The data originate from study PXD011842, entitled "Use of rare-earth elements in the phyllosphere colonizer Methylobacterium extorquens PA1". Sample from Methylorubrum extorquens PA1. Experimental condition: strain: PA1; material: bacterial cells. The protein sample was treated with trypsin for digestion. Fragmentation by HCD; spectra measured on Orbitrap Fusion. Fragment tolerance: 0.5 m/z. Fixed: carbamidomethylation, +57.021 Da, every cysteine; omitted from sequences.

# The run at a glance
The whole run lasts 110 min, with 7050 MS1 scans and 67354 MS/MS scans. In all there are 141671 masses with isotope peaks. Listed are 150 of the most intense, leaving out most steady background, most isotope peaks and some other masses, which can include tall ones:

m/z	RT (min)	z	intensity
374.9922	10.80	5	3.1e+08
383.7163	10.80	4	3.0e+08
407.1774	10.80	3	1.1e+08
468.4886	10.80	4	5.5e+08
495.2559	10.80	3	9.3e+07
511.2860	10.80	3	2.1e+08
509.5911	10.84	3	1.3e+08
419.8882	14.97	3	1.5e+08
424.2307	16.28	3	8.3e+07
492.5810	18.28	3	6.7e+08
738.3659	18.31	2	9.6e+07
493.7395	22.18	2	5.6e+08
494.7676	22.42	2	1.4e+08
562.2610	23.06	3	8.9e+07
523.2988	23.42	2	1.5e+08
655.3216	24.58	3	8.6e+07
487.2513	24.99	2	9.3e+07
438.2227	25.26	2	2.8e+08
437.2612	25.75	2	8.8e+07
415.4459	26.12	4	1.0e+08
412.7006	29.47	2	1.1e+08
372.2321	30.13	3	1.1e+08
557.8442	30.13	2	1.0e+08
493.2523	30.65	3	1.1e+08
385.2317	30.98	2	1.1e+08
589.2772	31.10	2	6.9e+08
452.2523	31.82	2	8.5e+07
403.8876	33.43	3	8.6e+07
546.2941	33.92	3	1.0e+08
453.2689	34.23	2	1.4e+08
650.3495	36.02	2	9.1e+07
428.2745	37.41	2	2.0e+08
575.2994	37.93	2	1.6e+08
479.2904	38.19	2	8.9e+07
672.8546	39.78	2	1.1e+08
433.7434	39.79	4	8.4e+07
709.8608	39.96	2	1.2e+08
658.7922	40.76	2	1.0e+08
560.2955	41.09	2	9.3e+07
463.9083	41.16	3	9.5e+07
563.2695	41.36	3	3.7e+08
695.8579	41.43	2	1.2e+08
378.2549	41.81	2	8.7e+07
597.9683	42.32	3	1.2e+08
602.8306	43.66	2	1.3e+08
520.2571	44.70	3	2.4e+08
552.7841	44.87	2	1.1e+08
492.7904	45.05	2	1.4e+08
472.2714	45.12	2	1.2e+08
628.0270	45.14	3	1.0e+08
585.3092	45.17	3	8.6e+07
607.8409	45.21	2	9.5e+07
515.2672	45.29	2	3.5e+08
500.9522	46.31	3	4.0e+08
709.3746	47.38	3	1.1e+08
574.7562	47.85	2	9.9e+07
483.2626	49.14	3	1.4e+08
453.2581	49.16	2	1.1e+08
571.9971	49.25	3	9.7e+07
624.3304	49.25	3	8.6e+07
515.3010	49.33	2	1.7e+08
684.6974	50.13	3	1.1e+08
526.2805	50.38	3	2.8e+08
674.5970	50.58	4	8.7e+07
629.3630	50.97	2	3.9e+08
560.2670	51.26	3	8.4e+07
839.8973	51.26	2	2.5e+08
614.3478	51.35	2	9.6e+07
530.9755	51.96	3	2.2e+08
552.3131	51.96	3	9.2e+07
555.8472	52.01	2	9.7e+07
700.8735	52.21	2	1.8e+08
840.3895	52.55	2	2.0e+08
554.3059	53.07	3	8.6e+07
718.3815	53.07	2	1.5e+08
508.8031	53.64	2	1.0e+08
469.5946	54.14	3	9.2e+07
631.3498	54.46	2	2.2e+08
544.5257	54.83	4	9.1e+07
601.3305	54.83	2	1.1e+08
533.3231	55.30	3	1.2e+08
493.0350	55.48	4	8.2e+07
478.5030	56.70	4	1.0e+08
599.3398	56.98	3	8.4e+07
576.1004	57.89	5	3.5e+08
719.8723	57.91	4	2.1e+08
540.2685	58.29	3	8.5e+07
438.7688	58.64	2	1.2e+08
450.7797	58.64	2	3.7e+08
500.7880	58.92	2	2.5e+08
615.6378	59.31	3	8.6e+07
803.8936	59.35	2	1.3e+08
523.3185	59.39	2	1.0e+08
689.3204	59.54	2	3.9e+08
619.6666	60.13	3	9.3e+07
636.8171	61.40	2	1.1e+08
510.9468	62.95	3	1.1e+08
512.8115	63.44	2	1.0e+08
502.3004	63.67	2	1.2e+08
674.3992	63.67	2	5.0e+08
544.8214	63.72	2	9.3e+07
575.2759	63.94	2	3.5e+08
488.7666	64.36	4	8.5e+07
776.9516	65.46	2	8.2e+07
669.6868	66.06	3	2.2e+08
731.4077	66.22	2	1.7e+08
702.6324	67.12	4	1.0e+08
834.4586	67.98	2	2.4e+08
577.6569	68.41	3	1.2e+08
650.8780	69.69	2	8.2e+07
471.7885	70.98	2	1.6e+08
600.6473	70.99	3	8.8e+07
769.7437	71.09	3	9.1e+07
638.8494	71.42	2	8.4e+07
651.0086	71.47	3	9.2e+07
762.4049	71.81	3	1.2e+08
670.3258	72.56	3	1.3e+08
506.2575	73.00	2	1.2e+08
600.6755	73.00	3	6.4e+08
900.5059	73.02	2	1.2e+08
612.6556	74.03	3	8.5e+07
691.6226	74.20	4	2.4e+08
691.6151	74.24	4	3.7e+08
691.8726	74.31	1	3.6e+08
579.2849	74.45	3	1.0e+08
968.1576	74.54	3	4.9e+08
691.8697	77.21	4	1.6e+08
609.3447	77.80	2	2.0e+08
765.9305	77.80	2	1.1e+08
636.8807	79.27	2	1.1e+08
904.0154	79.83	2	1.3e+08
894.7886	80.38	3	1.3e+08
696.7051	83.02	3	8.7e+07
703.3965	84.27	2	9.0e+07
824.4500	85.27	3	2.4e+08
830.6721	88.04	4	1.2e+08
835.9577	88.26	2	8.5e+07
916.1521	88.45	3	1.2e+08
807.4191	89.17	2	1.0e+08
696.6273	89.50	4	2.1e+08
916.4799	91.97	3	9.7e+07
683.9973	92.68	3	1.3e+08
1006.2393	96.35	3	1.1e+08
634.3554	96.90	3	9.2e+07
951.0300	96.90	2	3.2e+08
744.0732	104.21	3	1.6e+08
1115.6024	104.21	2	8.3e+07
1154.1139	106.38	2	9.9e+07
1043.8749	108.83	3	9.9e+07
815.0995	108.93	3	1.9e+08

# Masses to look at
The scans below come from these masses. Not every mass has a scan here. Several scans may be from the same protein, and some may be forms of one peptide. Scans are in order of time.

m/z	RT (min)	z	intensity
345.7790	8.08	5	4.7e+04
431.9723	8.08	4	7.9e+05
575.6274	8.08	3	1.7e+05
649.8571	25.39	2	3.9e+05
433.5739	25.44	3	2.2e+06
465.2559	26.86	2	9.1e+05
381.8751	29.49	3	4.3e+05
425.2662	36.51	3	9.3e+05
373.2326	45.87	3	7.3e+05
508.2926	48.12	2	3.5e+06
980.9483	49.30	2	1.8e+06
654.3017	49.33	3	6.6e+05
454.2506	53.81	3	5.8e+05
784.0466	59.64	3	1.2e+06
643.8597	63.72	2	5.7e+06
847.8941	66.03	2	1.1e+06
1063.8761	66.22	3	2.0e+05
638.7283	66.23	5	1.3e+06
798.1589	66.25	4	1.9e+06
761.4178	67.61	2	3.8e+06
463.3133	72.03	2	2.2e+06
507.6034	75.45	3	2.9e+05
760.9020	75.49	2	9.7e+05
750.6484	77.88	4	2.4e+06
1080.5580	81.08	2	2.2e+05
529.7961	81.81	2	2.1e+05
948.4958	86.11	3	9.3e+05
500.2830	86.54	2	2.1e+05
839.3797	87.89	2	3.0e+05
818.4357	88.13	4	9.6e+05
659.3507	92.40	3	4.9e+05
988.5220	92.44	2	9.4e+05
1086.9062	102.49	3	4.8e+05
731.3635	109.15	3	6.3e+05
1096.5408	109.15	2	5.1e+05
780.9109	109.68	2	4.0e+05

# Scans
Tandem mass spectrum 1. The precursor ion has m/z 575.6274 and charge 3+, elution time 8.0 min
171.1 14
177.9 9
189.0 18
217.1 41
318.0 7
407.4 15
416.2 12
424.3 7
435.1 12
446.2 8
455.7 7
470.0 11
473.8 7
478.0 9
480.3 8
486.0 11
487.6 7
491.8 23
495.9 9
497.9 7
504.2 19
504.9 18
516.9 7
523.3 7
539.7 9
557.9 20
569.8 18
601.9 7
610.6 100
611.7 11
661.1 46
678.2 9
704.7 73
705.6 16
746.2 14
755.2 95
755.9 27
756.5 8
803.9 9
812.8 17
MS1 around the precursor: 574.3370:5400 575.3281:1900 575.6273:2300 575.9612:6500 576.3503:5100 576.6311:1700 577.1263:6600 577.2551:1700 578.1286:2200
Likeliest peptide: TDTSTPDTVRKPGHGR (0.90)
Ion assignments: 189.0 a2 | 217.1 b2 | 318.0 b3 | 407.4 y11+++ | 470.0 y13+++ | 523.3 y5 | 569.8 parent-H2O+++ | 610.6 y11++ | 661.1 y12++ | 704.7 y13++ | 755.2 y14++ | 812.8 y15++

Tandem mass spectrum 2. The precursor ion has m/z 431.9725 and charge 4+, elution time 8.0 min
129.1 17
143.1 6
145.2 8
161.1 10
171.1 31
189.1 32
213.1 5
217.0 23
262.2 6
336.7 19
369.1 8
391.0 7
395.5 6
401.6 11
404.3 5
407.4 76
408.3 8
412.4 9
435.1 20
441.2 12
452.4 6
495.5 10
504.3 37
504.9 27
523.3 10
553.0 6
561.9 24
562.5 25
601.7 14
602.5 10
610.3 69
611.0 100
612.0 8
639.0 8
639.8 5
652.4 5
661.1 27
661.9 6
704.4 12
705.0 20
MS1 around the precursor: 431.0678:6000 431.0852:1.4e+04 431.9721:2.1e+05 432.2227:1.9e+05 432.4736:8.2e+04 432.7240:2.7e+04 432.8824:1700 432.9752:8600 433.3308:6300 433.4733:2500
Same neutral mass as scan 1, in a different charge state and at about the same time. The peaks in common include scan 1's b2, y5, y11++, y11+++, y12++ and y13++.
Likeliest peptide: TDTSTPDTVRKPGHGR (0.99)
Ion assignments: 189.1 a2 | 217.0 b2 | 262.2 y5++ | 336.7 y9+++ | 369.1 y3 | 404.3 y7++ | 407.4 y11+++ | 441.2 y12+++ | 504.3 y9++ | 523.3 y5 | 553.0 y10-H2O++ | 561.9 y10++ | 610.3 y11++ | 661.1 y12++ | 704.4 y13++

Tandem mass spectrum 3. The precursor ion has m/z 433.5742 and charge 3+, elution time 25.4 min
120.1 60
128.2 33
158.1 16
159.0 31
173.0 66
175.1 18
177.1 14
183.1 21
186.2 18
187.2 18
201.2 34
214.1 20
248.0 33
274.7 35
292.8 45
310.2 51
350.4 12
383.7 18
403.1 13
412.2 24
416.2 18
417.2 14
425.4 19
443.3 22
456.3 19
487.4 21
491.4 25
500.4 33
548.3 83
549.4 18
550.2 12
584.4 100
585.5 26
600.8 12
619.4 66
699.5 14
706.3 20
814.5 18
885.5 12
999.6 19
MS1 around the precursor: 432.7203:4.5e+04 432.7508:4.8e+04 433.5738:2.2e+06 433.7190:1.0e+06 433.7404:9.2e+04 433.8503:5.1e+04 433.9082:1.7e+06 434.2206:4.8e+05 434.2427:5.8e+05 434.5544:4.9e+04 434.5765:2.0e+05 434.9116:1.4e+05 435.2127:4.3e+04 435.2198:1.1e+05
Likeliest peptide: VTVNADDPALRK (0.99)
Ion assignments: 173.0 a2 | 183.1 b2-H2O | 201.2 b2 | 292.8 y5++ | 350.4 y6++ | 416.2 y3 | 443.3 y8++ | 487.4 y4 | 491.4 y9-H2O++ | 500.4 y9++ | 584.4 y5 | 585.5 y5 M+1 | 600.8 y11++ | 699.5 y6 | 814.5 y7 | 885.5 y8 | 999.6 y9

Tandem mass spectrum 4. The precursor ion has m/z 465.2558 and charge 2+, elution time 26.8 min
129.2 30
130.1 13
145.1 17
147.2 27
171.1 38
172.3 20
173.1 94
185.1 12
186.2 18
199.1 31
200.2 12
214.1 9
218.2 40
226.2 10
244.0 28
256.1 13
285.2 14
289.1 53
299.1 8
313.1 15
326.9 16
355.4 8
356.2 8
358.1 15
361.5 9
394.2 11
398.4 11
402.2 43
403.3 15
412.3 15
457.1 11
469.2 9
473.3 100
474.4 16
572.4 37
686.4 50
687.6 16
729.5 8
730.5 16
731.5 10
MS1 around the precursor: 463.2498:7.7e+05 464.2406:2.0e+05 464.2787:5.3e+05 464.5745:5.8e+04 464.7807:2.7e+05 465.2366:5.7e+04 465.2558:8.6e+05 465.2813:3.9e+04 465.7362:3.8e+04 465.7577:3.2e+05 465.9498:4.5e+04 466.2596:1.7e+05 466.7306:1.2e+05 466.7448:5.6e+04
Likeliest peptide: DGANVAIAAK (0.99)
Ion assignments: 129.2 y1-H2O | 145.1 a2 | 147.2 y1 | 173.1 b2 | 218.2 y2 | 244.0 b3 | 289.1 y3 | 358.1 b4 | 402.2 y4 | 403.3 y4 M+1 | 473.3 y5 | 474.4 y5 M+1 | 572.4 y6 | 686.4 y7 | 687.6 y7 M+1

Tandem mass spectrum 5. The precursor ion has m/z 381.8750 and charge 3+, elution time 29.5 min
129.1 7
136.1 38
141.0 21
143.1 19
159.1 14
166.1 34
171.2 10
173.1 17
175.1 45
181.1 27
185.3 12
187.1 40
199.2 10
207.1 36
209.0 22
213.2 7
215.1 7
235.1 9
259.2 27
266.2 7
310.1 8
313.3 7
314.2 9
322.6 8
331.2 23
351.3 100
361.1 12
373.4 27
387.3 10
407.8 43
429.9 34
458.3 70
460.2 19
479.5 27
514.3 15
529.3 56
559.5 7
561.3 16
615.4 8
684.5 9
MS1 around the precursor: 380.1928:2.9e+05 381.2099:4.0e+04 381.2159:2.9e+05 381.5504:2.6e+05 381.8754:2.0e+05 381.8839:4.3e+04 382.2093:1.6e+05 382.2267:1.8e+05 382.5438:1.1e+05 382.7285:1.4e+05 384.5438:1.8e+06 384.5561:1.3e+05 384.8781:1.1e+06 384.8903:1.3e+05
Likeliest peptide: ADVILDADRR (0.99)
Ion assignments: 159.1 a2 | 166.1 y2++ | 175.1 y1 | 187.1 b2 | 259.2 y4++ | 313.3 y2-H2O | 331.2 y2 | 373.4 y6++ | 429.9 y7++ | 479.5 y8++

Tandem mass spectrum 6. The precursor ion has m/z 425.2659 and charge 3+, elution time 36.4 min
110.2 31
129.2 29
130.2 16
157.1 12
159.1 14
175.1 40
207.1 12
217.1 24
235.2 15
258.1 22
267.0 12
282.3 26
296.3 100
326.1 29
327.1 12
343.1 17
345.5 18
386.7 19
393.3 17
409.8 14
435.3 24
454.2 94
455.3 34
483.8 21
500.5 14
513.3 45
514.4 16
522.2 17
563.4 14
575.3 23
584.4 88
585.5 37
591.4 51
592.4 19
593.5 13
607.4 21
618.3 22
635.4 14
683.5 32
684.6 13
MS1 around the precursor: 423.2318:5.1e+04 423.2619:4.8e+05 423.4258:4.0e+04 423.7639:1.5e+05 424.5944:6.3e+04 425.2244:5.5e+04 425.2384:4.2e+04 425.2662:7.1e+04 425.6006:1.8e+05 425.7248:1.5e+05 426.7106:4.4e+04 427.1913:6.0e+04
Likeliest peptide: RLALHVAGLPAR (0.99)
Ion assignments: 110.2 imm H | 129.2 a1 | 175.1 y1 | 296.3 b5++ | 343.1 y3 | 409.8 b8++ | 454.2 b4 | 455.3 b4 M+1 | 513.3 y5 | 514.4 y5 M+1 | 563.4 a5 | 584.4 y6 | 585.5 y6 M+1 | 591.4 b5 | 592.4 b5 M+1 | 683.5 y7 | 684.6 y7 M+1

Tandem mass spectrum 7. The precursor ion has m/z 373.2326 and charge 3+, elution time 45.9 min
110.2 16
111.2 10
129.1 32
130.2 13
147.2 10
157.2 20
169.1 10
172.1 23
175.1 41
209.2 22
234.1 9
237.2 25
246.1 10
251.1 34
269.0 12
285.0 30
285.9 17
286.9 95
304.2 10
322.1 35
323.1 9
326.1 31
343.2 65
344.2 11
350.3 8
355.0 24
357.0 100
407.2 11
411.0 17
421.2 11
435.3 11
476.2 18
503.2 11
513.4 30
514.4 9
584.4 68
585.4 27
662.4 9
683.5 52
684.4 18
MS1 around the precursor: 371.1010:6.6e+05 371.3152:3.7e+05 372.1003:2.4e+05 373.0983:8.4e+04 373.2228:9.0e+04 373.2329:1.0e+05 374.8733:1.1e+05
Relative to scan 6, this peptide measures about 156.10 Da lighter. Recurring here: that scan's y1, y3, y5, y6 and y7. Moved by the same mass: scan 6's b5 to 435.3 (b4 here).
Likeliest peptide: LALHVAGLPAR (0.99)
Ion assignments: 110.2 imm H | 157.2 a2 or y1-H2O | 172.1 y3++ | 175.1 y1 | 246.1 y2 | 326.1 y3-NH3 | 343.2 y3 | 411.0 y8++ | 435.3 b4 | 513.4 y5 | 514.4 y5 M+1 | 584.4 y6 | 585.4 y6 M+1 | 662.4 b7 | 683.5 y7 | 684.4 y7 M+1

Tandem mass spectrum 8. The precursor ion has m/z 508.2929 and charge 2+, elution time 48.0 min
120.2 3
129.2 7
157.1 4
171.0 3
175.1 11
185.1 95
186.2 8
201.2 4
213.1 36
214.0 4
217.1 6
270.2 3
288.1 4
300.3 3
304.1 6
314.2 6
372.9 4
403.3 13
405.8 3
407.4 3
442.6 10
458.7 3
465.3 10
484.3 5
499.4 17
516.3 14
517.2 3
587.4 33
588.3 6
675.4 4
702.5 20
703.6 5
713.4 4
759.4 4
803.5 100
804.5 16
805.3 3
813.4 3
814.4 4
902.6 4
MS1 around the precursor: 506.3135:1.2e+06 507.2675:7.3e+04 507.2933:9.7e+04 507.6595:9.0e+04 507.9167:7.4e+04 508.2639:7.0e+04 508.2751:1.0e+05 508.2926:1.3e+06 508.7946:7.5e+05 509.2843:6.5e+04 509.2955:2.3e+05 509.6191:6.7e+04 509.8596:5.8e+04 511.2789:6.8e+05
Likeliest peptide: LVTDALVER (0.99)
Ion assignments: 157.1 y1-H2O | 175.1 y1 | 185.1 a2 | 213.1 b2 | 304.1 y2 | 314.2 b3 | 403.3 y3 | 499.4 parent-H2O++ | 516.3 y4 | 517.2 y4 M+1 | 587.4 y5 | 588.3 y5 M+1 | 702.5 y6 | 703.6 y6 M+1 | 803.5 y7 | 804.5 y7 M+1 | 902.6 y8

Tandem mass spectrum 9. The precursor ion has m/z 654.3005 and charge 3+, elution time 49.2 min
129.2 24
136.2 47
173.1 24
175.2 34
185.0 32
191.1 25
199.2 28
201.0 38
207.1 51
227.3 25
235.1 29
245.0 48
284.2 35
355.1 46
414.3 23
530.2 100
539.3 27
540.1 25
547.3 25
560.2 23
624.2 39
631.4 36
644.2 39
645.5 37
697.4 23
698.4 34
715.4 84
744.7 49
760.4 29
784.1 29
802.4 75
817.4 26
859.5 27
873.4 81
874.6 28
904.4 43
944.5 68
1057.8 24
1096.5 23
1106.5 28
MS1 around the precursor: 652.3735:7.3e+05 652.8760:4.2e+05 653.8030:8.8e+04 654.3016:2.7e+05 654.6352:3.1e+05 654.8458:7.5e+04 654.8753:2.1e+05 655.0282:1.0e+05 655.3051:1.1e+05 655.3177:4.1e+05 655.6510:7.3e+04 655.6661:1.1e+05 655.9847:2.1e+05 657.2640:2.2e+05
Likeliest peptide: AYDEAPDAALAASGQPEER (0.90)
Ion assignments: 136.2 imm Y | 175.2 y1 | 207.1 a2 | 235.1 b2 | 530.2 y4 | 624.2 b13++ | 697.4 y6-H2O or y14-H2O++ | 715.4 y6 | 802.4 y7 | 873.4 y8 | 874.6 y8 M+1 | 904.4 b9 | 944.5 y9

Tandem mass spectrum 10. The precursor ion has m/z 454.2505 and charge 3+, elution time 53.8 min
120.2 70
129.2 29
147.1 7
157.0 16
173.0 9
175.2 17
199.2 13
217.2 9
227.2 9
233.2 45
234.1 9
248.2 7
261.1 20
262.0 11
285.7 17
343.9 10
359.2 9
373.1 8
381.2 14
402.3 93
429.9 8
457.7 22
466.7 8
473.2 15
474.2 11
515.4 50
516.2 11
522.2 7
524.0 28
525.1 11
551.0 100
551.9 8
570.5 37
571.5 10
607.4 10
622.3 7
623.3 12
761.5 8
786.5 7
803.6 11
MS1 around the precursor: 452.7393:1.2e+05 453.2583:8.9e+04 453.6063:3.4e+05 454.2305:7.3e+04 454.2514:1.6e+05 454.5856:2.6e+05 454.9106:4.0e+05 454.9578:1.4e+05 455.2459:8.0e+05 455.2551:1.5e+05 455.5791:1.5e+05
Likeliest peptide: FLAPEPFEVRR (0.99)
Ion assignments: 120.2 imm F | 175.2 y1 | 233.2 a2 | 261.1 b2 | 515.4 y8++ | 551.0 y9++ | 607.4 y10++ | 786.5 y6-NH3 | 803.6 y6

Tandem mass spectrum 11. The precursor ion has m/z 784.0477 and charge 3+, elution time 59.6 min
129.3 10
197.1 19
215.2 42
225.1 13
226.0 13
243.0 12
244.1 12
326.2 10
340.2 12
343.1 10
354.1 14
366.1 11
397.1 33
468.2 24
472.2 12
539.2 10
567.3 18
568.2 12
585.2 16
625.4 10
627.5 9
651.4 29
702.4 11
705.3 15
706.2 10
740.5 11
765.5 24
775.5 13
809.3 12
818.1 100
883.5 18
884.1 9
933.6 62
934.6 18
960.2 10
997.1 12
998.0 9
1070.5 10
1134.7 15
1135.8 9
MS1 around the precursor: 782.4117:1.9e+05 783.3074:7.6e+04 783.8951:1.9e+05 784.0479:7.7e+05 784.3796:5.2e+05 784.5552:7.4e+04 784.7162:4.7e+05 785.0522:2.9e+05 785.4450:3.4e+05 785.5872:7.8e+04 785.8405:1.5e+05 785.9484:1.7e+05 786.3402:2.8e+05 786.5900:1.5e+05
Likeliest peptide: EIDGAVMPQQFSNPANPEIHR (0.90)
Ion assignments: 215.2 a2 | 225.1 b2-H2O | 326.2 y5++ | 340.2 b3-H2O | 397.1 b4-H2O | 468.2 b5-H2O | 567.3 b6-H2O | 585.2 b6 | 651.4 y5 | 705.3 y12++ | 765.5 y6 | 818.1 y14++ | 883.5 y15++ | 933.6 y8 | 934.6 y8 M+1 | 997.1 y18++ | 1134.7 y10 | 1135.8 y10 M+1

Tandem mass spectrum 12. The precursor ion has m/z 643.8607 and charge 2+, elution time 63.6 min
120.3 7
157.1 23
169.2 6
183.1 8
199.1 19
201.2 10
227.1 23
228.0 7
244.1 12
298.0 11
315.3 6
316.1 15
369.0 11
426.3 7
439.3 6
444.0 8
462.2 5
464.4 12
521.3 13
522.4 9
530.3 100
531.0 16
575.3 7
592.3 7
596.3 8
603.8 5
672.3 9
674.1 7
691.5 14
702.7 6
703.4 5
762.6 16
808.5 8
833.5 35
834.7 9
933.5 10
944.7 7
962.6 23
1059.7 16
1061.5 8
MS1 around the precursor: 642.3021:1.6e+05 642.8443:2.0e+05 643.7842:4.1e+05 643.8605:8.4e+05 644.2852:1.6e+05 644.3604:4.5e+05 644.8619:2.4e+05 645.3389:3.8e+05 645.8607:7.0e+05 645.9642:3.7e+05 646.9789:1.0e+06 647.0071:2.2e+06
Likeliest peptide: VGAPEAAVQGFLK (0.99)
Ion assignments: 120.3 imm F | 157.1 b2 | 426.3 a5 | 464.4 y4 | 530.3 y10++ | 575.3 y5-NH3 | 592.3 y5 | 596.3 b7 | 691.5 y6 | 762.6 y7 | 833.5 y8 | 834.7 y8 M+1 | 944.7 y9-H2O | 962.6 y9 | 1059.7 y10

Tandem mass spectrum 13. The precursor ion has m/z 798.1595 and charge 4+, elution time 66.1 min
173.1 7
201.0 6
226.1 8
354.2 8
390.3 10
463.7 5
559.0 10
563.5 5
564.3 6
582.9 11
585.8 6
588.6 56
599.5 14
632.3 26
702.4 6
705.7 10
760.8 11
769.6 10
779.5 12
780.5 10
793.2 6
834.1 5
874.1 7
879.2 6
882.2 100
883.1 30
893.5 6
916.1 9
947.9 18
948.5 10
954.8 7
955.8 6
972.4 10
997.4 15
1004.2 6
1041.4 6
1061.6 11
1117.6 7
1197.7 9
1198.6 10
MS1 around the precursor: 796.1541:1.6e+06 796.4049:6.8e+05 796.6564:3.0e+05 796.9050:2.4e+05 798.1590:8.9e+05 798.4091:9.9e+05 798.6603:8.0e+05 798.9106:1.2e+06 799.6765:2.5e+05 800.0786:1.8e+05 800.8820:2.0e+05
Likeliest peptide: AEELLREIDGAVMPQQFSNPANPEIHRK (0.99)
Ion assignments: 173.1 a2 | 201.0 b2 | 390.3 y6++ | 588.6 y15+++ or y10++ | 599.5 b11++ | 632.3 y16+++ or y11++ | 705.7 y12++ or b13-H2O++ | 769.6 y13++ | 779.5 y6 | 879.2 y23+++ | 882.2 y15++ | 893.5 y7 | 947.9 y16++ | 948.5 y25-H2O+++ or y25-NH3+++ | 954.8 b8 | 997.4 y17++ or y26+++ | 1061.6 y9 | 1197.7 b11

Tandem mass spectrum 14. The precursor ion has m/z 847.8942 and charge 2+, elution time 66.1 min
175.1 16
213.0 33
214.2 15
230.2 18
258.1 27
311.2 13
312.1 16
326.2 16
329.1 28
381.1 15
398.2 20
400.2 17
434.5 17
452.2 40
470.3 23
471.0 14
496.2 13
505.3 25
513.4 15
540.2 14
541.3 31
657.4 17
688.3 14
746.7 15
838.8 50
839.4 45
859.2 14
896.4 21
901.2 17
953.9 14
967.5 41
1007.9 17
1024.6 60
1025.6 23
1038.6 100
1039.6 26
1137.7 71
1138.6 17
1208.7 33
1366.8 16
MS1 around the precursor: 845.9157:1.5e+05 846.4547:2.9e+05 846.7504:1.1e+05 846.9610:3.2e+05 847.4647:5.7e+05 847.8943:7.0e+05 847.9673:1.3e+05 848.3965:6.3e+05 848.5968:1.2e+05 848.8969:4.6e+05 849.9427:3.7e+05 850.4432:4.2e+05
Likeliest peptide: QEASAAVAAEDFAGAMR (0.99)
Ion assignments: 175.1 y1 | 230.2 a2 | 258.1 b2 | 311.2 b3-H2O | 312.1 b3-NH3 | 329.1 b3 | 398.2 b4-H2O | 434.5 y4 | 470.3 b5-NH3 | 505.3 y5 | 540.2 b6-H2O | 541.3 b6-NH3 | 657.4 b7 | 838.8 parent-H2O++ | 896.4 y8 | 967.5 y9 | 1038.6 y10 | 1039.6 y10 M+1 | 1137.7 y11 | 1138.6 y11 M+1 | 1208.7 y12 | 1366.8 y14

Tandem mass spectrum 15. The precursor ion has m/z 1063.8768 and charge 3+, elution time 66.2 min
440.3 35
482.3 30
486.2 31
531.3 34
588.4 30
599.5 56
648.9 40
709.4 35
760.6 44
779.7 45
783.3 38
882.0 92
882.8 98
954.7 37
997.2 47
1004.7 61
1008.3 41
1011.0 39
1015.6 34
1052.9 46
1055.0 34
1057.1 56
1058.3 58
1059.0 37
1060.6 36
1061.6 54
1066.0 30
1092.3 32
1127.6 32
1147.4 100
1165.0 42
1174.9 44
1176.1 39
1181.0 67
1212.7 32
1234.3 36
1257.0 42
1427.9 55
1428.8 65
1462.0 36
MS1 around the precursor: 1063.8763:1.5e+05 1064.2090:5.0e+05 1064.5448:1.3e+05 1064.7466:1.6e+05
The same neutral mass as scan 13, at another charge and at about the same time. Recurring here: scan 13's b8, b11++, y6, y9 and y15++.
Likeliest peptide: AEELLREIDGAVMPQQFSNPANPEIHRK (0.90)
Ion assignments: 440.3 y3 | 482.3 y8++ | 599.5 b11++ | 648.9 b12++ | 779.7 y6 | 882.0 y15++ | 954.7 b8 | 997.2 y17++ | 1008.3 b18++ | 1015.6 b27+++ | 1058.3 parent-H2O+++ | 1061.6 y9 | 1427.9 b13

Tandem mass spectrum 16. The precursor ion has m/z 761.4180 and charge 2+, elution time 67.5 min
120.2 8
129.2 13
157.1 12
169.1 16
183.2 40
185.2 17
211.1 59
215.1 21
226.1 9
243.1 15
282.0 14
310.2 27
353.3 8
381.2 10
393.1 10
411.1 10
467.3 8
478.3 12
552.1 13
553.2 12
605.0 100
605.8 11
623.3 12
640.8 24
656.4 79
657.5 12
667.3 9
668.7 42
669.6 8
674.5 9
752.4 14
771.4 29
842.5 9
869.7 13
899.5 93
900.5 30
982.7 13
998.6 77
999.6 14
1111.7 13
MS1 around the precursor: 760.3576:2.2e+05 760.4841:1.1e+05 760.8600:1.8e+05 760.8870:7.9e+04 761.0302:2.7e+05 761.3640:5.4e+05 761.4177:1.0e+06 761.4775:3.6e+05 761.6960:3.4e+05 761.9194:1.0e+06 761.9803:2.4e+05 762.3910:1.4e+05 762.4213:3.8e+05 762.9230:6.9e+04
Likeliest peptide: EIAPLVGADPALAER (0.99)
Ion assignments: 157.1 y1-H2O | 215.1 a2 | 226.1 b2-NH3 | 243.1 b2 | 605.0 y12++ | 623.3 b6 | 656.4 y6 | 657.5 y6 M+1 | 752.4 parent-H2O++ | 771.4 y7 | 842.5 y8 | 899.5 y9 | 900.5 y9 M+1 | 998.6 y10 | 999.6 y10 M+1 | 1111.7 y11

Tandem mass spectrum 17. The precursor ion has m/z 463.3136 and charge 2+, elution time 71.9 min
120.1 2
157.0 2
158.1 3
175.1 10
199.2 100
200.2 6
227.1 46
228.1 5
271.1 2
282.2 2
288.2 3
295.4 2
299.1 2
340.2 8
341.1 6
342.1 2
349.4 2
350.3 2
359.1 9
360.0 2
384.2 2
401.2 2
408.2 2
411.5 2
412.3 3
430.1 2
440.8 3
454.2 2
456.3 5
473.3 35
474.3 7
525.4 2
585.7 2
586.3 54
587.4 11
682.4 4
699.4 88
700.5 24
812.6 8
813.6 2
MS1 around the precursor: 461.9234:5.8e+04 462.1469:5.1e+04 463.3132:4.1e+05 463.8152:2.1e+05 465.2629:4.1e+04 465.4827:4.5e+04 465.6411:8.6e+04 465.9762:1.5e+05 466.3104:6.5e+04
Likeliest peptide: LLLLNALR (0.99)
Ion assignments: 158.1 y1-NH3 | 175.1 y1 | 199.2 a2 | 227.1 b2 | 288.2 y2 | 340.2 b3 | 350.3 y6++ | 359.1 y3 | 360.0 y3 M+1 | 456.3 y4-NH3 | 473.3 y4 | 474.3 y4 M+1 | 586.3 y5 | 587.4 y5 M+1 | 682.4 y6-NH3 | 699.4 y6 | 700.5 y6 M+1 | 812.6 y7 | 813.6 y7 M+1

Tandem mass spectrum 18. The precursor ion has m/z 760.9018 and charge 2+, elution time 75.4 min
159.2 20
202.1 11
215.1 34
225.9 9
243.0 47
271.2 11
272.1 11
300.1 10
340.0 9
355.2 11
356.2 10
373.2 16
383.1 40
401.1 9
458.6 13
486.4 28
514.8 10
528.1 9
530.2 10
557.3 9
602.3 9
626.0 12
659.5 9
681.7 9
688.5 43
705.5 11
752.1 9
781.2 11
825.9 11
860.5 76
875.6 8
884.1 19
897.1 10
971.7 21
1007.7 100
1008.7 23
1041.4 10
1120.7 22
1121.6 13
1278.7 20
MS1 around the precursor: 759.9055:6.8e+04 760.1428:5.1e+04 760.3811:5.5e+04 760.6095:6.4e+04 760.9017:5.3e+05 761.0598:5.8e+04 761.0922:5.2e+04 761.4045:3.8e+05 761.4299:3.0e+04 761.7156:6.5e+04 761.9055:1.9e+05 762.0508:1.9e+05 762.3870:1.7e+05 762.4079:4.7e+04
Likeliest peptide: LEGTIFTAAEAIER (0.90)
Ion assignments: 215.1 a2 | 243.0 b2 | 300.1 b3 | 373.2 a4 | 486.4 a5 | 688.5 y6 | 752.1 parent-H2O++ | 860.5 y8 | 1007.7 y9 | 1008.7 y9 M+1 | 1120.7 y10 | 1121.6 y10 M+1 | 1278.7 y12

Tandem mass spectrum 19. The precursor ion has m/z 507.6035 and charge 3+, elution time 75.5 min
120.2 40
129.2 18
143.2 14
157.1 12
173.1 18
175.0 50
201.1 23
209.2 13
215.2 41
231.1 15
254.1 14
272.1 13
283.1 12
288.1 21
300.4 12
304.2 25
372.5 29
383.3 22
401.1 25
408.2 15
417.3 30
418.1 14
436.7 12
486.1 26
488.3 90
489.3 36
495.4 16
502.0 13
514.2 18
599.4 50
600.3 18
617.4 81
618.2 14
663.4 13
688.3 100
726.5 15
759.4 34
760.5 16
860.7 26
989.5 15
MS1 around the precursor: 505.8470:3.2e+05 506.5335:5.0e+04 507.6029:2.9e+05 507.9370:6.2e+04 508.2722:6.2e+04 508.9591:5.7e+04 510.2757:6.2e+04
Likeliest peptide: LEGTIFTAAEAIER (0.99)
Ion assignments: 120.2 imm F | 157.1 y1-H2O | 175.0 y1 | 209.2 y3++ | 215.2 a2 | 272.1 a3 | 304.2 y2 | 383.3 b4-H2O | 401.1 b4 | 417.3 y3 | 488.3 y4 | 489.3 y4 M+1 | 495.4 y9-H2O++ | 502.0 parent-H2O+++ | 514.2 b5 | 617.4 y5 | 618.2 y5 M+1 | 688.3 y6 | 759.4 y7 | 760.5 y7 M+1

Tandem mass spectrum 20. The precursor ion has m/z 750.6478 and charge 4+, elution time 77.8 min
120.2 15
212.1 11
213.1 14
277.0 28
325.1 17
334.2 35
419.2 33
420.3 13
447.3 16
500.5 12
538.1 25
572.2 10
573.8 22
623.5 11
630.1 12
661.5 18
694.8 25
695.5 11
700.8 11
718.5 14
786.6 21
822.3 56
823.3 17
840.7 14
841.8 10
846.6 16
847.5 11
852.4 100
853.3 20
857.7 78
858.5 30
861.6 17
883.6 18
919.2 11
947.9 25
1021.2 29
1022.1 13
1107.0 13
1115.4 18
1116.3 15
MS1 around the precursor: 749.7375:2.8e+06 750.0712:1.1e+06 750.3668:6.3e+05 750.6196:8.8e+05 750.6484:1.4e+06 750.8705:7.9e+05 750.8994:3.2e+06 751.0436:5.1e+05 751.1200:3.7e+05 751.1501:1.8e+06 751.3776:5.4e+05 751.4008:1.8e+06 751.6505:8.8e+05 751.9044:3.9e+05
Likeliest peptide: FEGIPGGISTGGNVAAALELAGRPEFQGKR (0.99)
Ion assignments: 120.2 imm F | 277.0 b2 | 334.2 b3 | 419.2 a4 | 447.3 b4 | 538.1 y9++ | 572.2 y16+++ | 630.1 y11++ | 694.8 y12++ | 786.6 y14++ | 822.3 y15++ | 857.7 y16++ | 861.6 y7 | 919.2 b20-H2O++ | 1021.2 y20++ | 1115.4 y22++

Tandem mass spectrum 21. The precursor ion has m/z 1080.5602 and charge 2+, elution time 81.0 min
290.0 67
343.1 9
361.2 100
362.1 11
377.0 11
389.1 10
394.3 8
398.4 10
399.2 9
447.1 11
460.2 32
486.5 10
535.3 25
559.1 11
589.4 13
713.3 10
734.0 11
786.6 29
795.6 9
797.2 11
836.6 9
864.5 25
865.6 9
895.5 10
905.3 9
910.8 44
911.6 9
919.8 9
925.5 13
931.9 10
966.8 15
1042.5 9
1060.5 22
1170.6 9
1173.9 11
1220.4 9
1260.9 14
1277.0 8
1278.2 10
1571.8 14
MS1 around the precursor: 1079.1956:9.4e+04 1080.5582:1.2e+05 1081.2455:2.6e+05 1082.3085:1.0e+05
Likeliest peptide: (carb)-VFAVEPVDSPVISGGQPGPHK (0.40)
Ion assignments: 290.0 b2 | 343.1 b3-H2O | 361.2 b3 | 362.1 b3 M+1 | 460.2 b4 | 535.3 y5 | 589.4 b5 | 786.6 y16++ | 864.5 y9 | 865.6 y9 M+1 | 1260.9 y13 | 1571.8 y16

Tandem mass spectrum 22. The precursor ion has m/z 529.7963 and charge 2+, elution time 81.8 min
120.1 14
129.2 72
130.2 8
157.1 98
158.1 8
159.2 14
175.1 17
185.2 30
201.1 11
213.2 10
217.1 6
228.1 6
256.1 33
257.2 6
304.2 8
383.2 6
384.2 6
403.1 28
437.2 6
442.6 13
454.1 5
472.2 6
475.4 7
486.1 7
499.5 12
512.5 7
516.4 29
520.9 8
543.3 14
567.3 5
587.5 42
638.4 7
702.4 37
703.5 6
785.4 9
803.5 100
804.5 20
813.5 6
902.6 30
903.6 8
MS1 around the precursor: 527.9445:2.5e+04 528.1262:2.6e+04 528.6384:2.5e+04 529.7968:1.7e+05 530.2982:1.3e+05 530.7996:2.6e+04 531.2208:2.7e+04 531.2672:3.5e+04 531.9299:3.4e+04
Compared with scan 8, this peptide measures about 43.01 Da heavier. Recurring here: scan 8's y1, y2, y4, y5, y6, y7 and y8. Shifted by that mass: scan 8's b2 to 256.1.
Likeliest peptide: (carb)-LVTDALVER (0.90)
Ion assignments: 129.2 a1 | 157.1 b1 | 175.1 y1 | 256.1 b2 | 304.2 y2 | 454.1 b4-H2O | 472.2 b4 | 516.4 y4 | 520.9 parent-H2O++ | 543.3 b5 | 587.5 y5 | 638.4 b6-H2O | 702.4 y6 | 703.5 y6 M+1 | 785.4 y7-H2O | 803.5 y7 | 804.5 y7 M+1 | 902.6 y8 | 903.6 y8 M+1

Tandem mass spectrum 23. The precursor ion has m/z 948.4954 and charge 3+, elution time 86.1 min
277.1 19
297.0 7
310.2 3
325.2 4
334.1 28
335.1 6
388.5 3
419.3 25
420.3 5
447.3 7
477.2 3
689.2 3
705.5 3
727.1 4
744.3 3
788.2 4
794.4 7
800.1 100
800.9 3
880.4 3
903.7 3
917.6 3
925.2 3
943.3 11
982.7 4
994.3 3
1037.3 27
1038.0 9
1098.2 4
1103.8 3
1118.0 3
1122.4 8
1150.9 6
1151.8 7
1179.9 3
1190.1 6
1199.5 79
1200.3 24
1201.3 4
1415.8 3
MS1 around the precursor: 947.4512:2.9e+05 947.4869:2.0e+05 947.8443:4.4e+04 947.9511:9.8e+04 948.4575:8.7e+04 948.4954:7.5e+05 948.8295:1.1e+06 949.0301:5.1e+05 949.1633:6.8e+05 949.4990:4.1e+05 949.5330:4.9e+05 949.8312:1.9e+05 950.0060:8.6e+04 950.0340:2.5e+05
Against scan 20, the neutral mass is about 156.10 Da lighter. Shared peaks include that scan's b2, b3 and b4. Moved by the same mass, divided by the ion's charge: scan 20's y7 to 705.5 (y6 here), y20++ to 943.3 (y19++ here), y22++ to 1037.3 (y21++ here).
Likeliest peptide: FEGIPGGISTGGNVAAALELAGRPEFQGK (0.90)
Ion assignments: 277.1 b2 | 334.1 b3 | 419.3 a4 | 447.3 b4 | 705.5 y6 | 800.1 y25+++ | 943.3 y19++ | 1037.3 y21++ | 1122.4 y23++ | 1190.1 y25-H2O++ | 1199.5 y25++ | 1415.8 y13

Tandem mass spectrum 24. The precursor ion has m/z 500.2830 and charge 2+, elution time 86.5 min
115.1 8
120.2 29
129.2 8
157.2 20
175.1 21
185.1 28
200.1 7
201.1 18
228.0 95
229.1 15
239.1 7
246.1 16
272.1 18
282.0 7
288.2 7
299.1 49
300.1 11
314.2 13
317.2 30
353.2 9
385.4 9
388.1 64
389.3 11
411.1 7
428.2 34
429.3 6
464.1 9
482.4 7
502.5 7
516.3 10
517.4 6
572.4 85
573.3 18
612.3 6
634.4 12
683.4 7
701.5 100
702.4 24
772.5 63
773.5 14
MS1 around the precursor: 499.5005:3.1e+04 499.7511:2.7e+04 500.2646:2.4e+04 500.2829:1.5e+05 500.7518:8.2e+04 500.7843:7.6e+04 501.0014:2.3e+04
Likeliest peptide: (carb)-ALAEALAAAR (0.85)
Ion assignments: 115.1 b1 | 157.2 y1-H2O | 175.1 y1 | 200.1 a2 | 228.0 b2 | 246.1 y2 | 299.1 b3 | 317.2 y3 | 388.1 y4 | 389.3 y4 M+1 | 411.1 b4-NH3 | 428.2 b4 | 429.3 b4 M+1 | 572.4 y6 | 573.3 y6 M+1 | 612.3 b6 | 701.5 y7 | 702.4 y7 M+1 | 772.5 y8 | 773.5 y8 M+1

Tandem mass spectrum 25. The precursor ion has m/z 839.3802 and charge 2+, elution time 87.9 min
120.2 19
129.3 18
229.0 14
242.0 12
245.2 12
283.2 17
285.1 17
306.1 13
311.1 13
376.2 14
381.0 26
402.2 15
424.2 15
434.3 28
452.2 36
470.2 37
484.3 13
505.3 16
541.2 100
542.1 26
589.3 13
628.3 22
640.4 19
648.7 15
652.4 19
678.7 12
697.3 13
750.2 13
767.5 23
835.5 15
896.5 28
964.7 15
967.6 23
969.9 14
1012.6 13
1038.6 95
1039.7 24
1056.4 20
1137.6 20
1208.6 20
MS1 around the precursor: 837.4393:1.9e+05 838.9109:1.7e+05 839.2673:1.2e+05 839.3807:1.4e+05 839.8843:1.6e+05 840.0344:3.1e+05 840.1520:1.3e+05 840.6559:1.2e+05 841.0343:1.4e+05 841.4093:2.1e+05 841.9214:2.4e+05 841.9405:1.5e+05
Relative to scan 14, the neutral mass is about 17.03 Da lighter. Recurring here: scan 14's y4, y5, y8, y9, y10, y11 and y12. Shifted by that mass: scan 14's b7 to 640.4.
Likeliest peptide: (pyro)-QEASAAVAAEDFAGAMR (0.99)
Ion assignments: 120.2 imm F | 306.1 y2 | 434.3 y4 | 452.2 b5-H2O | 470.2 b5 | 484.3 y9++ | 505.3 y5 | 541.2 b6 | 542.1 b6 M+1 | 640.4 b7 | 652.4 y6 | 767.5 y7 | 896.5 y8 | 967.6 y9 | 1038.6 y10 | 1039.7 y10 M+1 | 1137.6 y11 | 1208.6 y12

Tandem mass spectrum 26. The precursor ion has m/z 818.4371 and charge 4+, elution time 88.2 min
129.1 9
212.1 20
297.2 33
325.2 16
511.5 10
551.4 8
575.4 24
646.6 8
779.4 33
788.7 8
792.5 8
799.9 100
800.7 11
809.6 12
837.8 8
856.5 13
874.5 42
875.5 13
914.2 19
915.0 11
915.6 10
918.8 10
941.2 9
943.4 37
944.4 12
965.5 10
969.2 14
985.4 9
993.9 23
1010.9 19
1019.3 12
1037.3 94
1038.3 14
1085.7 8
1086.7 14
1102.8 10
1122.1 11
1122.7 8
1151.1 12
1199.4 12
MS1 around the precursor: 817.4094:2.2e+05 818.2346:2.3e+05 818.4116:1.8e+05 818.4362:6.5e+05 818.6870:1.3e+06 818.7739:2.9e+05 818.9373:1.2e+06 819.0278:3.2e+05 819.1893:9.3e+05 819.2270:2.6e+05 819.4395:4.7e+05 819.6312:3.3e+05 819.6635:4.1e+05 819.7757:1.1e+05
Relative to scan 23, this peptide measures about 427.25 Da heavier. Shared peaks include that scan's y19++, y21++, y23++, y25++ and y25+++. Moved by the same mass: that scan's b4 to 874.5 (b8 here).
Likeliest peptide: DLAKFEGIPGGISTGGNVAAALELAGRPEFQGK (0.90)
Ion assignments: 129.1 y1-H2O | 575.4 b5 | 779.4 y15++ | 799.9 y25+++ | 837.8 y26+++ | 874.5 b8 | 875.5 b8 M+1 | 943.4 y19++ | 993.9 y20++ | 1037.3 y21++ | 1102.8 y10 | 1122.1 y23++ | 1151.1 y24++ | 1199.4 y25++

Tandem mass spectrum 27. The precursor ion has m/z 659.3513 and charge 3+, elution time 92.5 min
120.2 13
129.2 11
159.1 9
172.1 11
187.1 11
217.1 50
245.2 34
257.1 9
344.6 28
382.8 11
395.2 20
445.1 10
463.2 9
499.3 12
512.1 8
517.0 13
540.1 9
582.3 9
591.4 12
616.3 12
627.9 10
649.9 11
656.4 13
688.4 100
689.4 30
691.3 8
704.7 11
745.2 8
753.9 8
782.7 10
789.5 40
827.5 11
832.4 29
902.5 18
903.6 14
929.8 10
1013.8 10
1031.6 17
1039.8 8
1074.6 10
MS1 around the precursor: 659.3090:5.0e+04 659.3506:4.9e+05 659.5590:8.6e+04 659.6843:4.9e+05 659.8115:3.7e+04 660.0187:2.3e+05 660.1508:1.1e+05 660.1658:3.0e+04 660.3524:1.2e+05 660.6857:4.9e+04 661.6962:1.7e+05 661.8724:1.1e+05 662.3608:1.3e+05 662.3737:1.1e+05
Likeliest peptide: MLAFLGAQLELTPGAQGMK (0.99)
Ion assignments: 120.2 imm F | 129.2 y1-H2O | 217.1 a2 | 245.2 b2 | 463.2 y4 | 591.4 y6 | 627.9 y12-H2O++ | 688.4 y7 | 689.4 y7 M+1 | 789.5 y8 | 832.4 b8 | 902.5 y9 | 1031.6 y10 | 1074.6 b10

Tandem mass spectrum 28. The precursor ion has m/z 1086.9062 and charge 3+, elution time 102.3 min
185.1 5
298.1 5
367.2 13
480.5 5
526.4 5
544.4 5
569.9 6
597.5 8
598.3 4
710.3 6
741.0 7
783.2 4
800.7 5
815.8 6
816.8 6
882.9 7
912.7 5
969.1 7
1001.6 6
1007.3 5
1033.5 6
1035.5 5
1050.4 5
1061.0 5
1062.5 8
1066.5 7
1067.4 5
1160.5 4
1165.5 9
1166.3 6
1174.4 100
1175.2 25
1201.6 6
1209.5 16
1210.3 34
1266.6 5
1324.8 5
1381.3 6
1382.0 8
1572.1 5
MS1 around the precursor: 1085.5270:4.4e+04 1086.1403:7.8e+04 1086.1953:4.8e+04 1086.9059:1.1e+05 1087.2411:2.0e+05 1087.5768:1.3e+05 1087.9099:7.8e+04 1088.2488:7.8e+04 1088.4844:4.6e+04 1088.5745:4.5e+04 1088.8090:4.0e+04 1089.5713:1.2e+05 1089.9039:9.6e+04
Likeliest peptide: ALLSLDDLAPGQEYAAGPITVSRDELVAFAR (0.90)
Ion assignments: 185.1 b2 | 298.1 b3 | 367.2 b4-H2O | 544.4 y15+++ | 710.3 b7-H2O | 783.2 y22+++ | 912.7 b9 | 1066.5 b11 | 1067.4 b11 M+1 | 1165.5 y22-H2O++ or y22-NH3++ | 1174.4 y22++ | 1209.5 y23++ | 1381.3 y26++

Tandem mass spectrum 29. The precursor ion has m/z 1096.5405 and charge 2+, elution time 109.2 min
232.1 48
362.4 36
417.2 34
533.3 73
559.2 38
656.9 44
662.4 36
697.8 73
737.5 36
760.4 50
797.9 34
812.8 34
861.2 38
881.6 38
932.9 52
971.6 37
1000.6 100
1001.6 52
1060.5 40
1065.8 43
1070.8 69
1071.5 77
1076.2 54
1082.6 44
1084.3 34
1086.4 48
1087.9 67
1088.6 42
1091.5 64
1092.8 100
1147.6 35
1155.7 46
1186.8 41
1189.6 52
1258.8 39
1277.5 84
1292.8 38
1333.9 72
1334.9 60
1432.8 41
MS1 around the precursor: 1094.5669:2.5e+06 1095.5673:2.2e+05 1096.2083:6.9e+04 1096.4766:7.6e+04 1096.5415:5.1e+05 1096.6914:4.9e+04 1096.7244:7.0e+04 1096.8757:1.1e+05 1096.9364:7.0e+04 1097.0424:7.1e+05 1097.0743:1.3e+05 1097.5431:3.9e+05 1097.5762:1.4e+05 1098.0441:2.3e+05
Likeliest peptide: ADLVTEMVGEFPELQGLMGR (0.90)
Ion assignments: 232.1 y2 | 533.3 y5 | 760.4 b7 | 1000.6 y9 | 1001.6 y9 M+1 | 1087.9 parent-H2O++ | 1147.6 y10 | 1333.9 y12 | 1334.9 y12 M+1 | 1432.8 y13

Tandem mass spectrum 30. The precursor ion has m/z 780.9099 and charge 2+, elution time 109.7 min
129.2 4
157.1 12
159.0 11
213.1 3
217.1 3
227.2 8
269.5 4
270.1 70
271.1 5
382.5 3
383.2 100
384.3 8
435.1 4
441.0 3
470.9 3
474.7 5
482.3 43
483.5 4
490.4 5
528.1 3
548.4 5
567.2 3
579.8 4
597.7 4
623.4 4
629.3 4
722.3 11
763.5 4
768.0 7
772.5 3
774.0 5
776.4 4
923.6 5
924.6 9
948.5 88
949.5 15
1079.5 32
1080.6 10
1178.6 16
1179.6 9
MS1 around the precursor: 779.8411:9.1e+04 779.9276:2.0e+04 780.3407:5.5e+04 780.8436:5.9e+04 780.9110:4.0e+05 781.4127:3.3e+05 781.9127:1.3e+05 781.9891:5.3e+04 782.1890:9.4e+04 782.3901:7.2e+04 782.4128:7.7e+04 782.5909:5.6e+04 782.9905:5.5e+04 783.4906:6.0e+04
Likeliest peptide: (carb)-LILVMPETMSVER (0.90)
Ion assignments: 129.2 a1 | 157.1 b1 | 270.1 b2 | 383.2 b3 | 384.3 b3 M+1 | 474.7 y8++ | 482.3 b4 | 483.5 b4 M+1 | 490.4 y4 | 722.3 y6 | 923.6 b8-NH3 | 948.5 y8 | 949.5 y8 M+1 | 1079.5 y9 | 1080.6 y9 M+1 | 1178.6 y10 | 1179.6 y10 M+1

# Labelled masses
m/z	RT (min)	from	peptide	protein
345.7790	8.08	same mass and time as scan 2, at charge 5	TDTSTPDTVRKPGHGR	cysteine synthase (A0A1S1P688)
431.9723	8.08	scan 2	TDTSTPDTVRKPGHGR	cysteine synthase (A0A1S1P688)
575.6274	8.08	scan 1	TDTSTPDTVRKPGHGR	cysteine synthase (A0A1S1P688)
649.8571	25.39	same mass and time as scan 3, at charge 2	VTVNADDPALRK	glyS
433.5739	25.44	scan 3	VTVNADDPALRK	glyS
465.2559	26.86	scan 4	DGANVAIAAK	Short-chain dehydrogenase/reductase SDR (A0A2N9AN17)
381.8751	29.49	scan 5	ADVILDADRR	glyS
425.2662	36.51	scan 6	RLALHVAGLPAR	glyS
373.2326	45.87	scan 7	LALHVAGLPAR	glyS
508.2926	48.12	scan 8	LVTDALVER	glyS
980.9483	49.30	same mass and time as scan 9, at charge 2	AYDEAPDAALAASGQPEER	glyS
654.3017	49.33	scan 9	AYDEAPDAALAASGQPEER	glyS
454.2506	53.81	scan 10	FLAPEPFEVRR	glyS
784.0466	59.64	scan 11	EIDGAVMPQQFSNPANPEIHR	cysteine synthase (A0A1S1P688)
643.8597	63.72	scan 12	VGAPEAAVQGFLK	glyS
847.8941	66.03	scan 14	QEASAAVAAEDFAGAMR	glyS
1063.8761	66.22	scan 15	AEELLREIDGAVMPQQFSNPANPEIHRK	cysteine synthase (A0A1S1P688)
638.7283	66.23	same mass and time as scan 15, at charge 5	AEELLREIDGAVMPQQFSNPANPEIHRK	cysteine synthase (A0A1S1P688)
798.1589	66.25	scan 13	AEELLREIDGAVMPQQFSNPANPEIHRK	cysteine synthase (A0A1S1P688)
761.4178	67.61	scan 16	EIAPLVGADPALAER	a variant or close relative of glyS
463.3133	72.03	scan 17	LLLLNALR	glyS
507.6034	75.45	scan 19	LEGTIFTAAEAIER	Short-chain dehydrogenase/reductase SDR (A0A2N9AN17)
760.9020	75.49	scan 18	LEGTIFTAAEAIER	Short-chain dehydrogenase/reductase SDR (A0A2N9AN17)
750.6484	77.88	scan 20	FEGIPGGISTGGNVAAALELAGRPEFQGKR	cysteine synthase (A0A1S1P688)
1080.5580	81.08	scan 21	(carb)-VFAVEPVDSPVISGGQPGPHK (only a guess)	cysteine synthase (A0A1S1P688), if the peptide is right
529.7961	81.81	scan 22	(carb)-LVTDALVER	glyS
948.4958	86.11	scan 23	FEGIPGGISTGGNVAAALELAGRPEFQGK	cysteine synthase (A0A1S1P688)
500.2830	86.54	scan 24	(carb)-ALAEALAAAR	glyS
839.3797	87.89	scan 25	(pyro)-QEASAAVAAEDFAGAMR	glyS
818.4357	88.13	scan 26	DLAKFEGIPGGISTGGNVAAALELAGRPEFQGK	cysteine synthase (A0A1S1P688)
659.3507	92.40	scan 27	MLAFLGAQLELTPGAQGMK	cysteine synthase (A0A1S1P688)
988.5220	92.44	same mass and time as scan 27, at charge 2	MLAFLGAQLELTPGAQGMK	cysteine synthase (A0A1S1P688)
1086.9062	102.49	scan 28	ALLSLDDLAPGQEYAAGPITVSRDELVAFAR	MaoC family dehydratase (A0AAX3W8X7)
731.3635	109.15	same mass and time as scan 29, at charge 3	ADLVTEMVGEFPELQGLMGR	glyS
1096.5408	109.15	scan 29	ADLVTEMVGEFPELQGLMGR	glyS
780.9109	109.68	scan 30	(carb)-LILVMPETMSVER	cysteine synthase (A0A1S1P688)

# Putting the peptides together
- Scans 1, 2, 11, 13, 15, 20, 23, 26, 27 and 30: 8 peptides of cysteine synthase (BK022_11395, A0A1S1P688, Methylorubrum extorquens). These scans cover residues 2-17, 107-119, 122-140, 146-173 and 271-304 of its 326 residues. Scan 21 may belong here too.
- Scans 3, 5, 6, 7, 8, 9, 10, 12, 14, 16, 17, 22, 24, 25 and 29: 13 peptides of Glycine--tRNA ligase beta subunit (glyS, B7KUK7, Methylorubrum extorquens) or of its close relatives.
- Scans 4, 18 and 19: 2 peptides of Short-chain dehydrogenase/reductase SDR (TK0001_1938, A0A2N9AN17, Methylorubrum extorquens). These scans cover residues 28-37 and 45-58 of its 284 residues.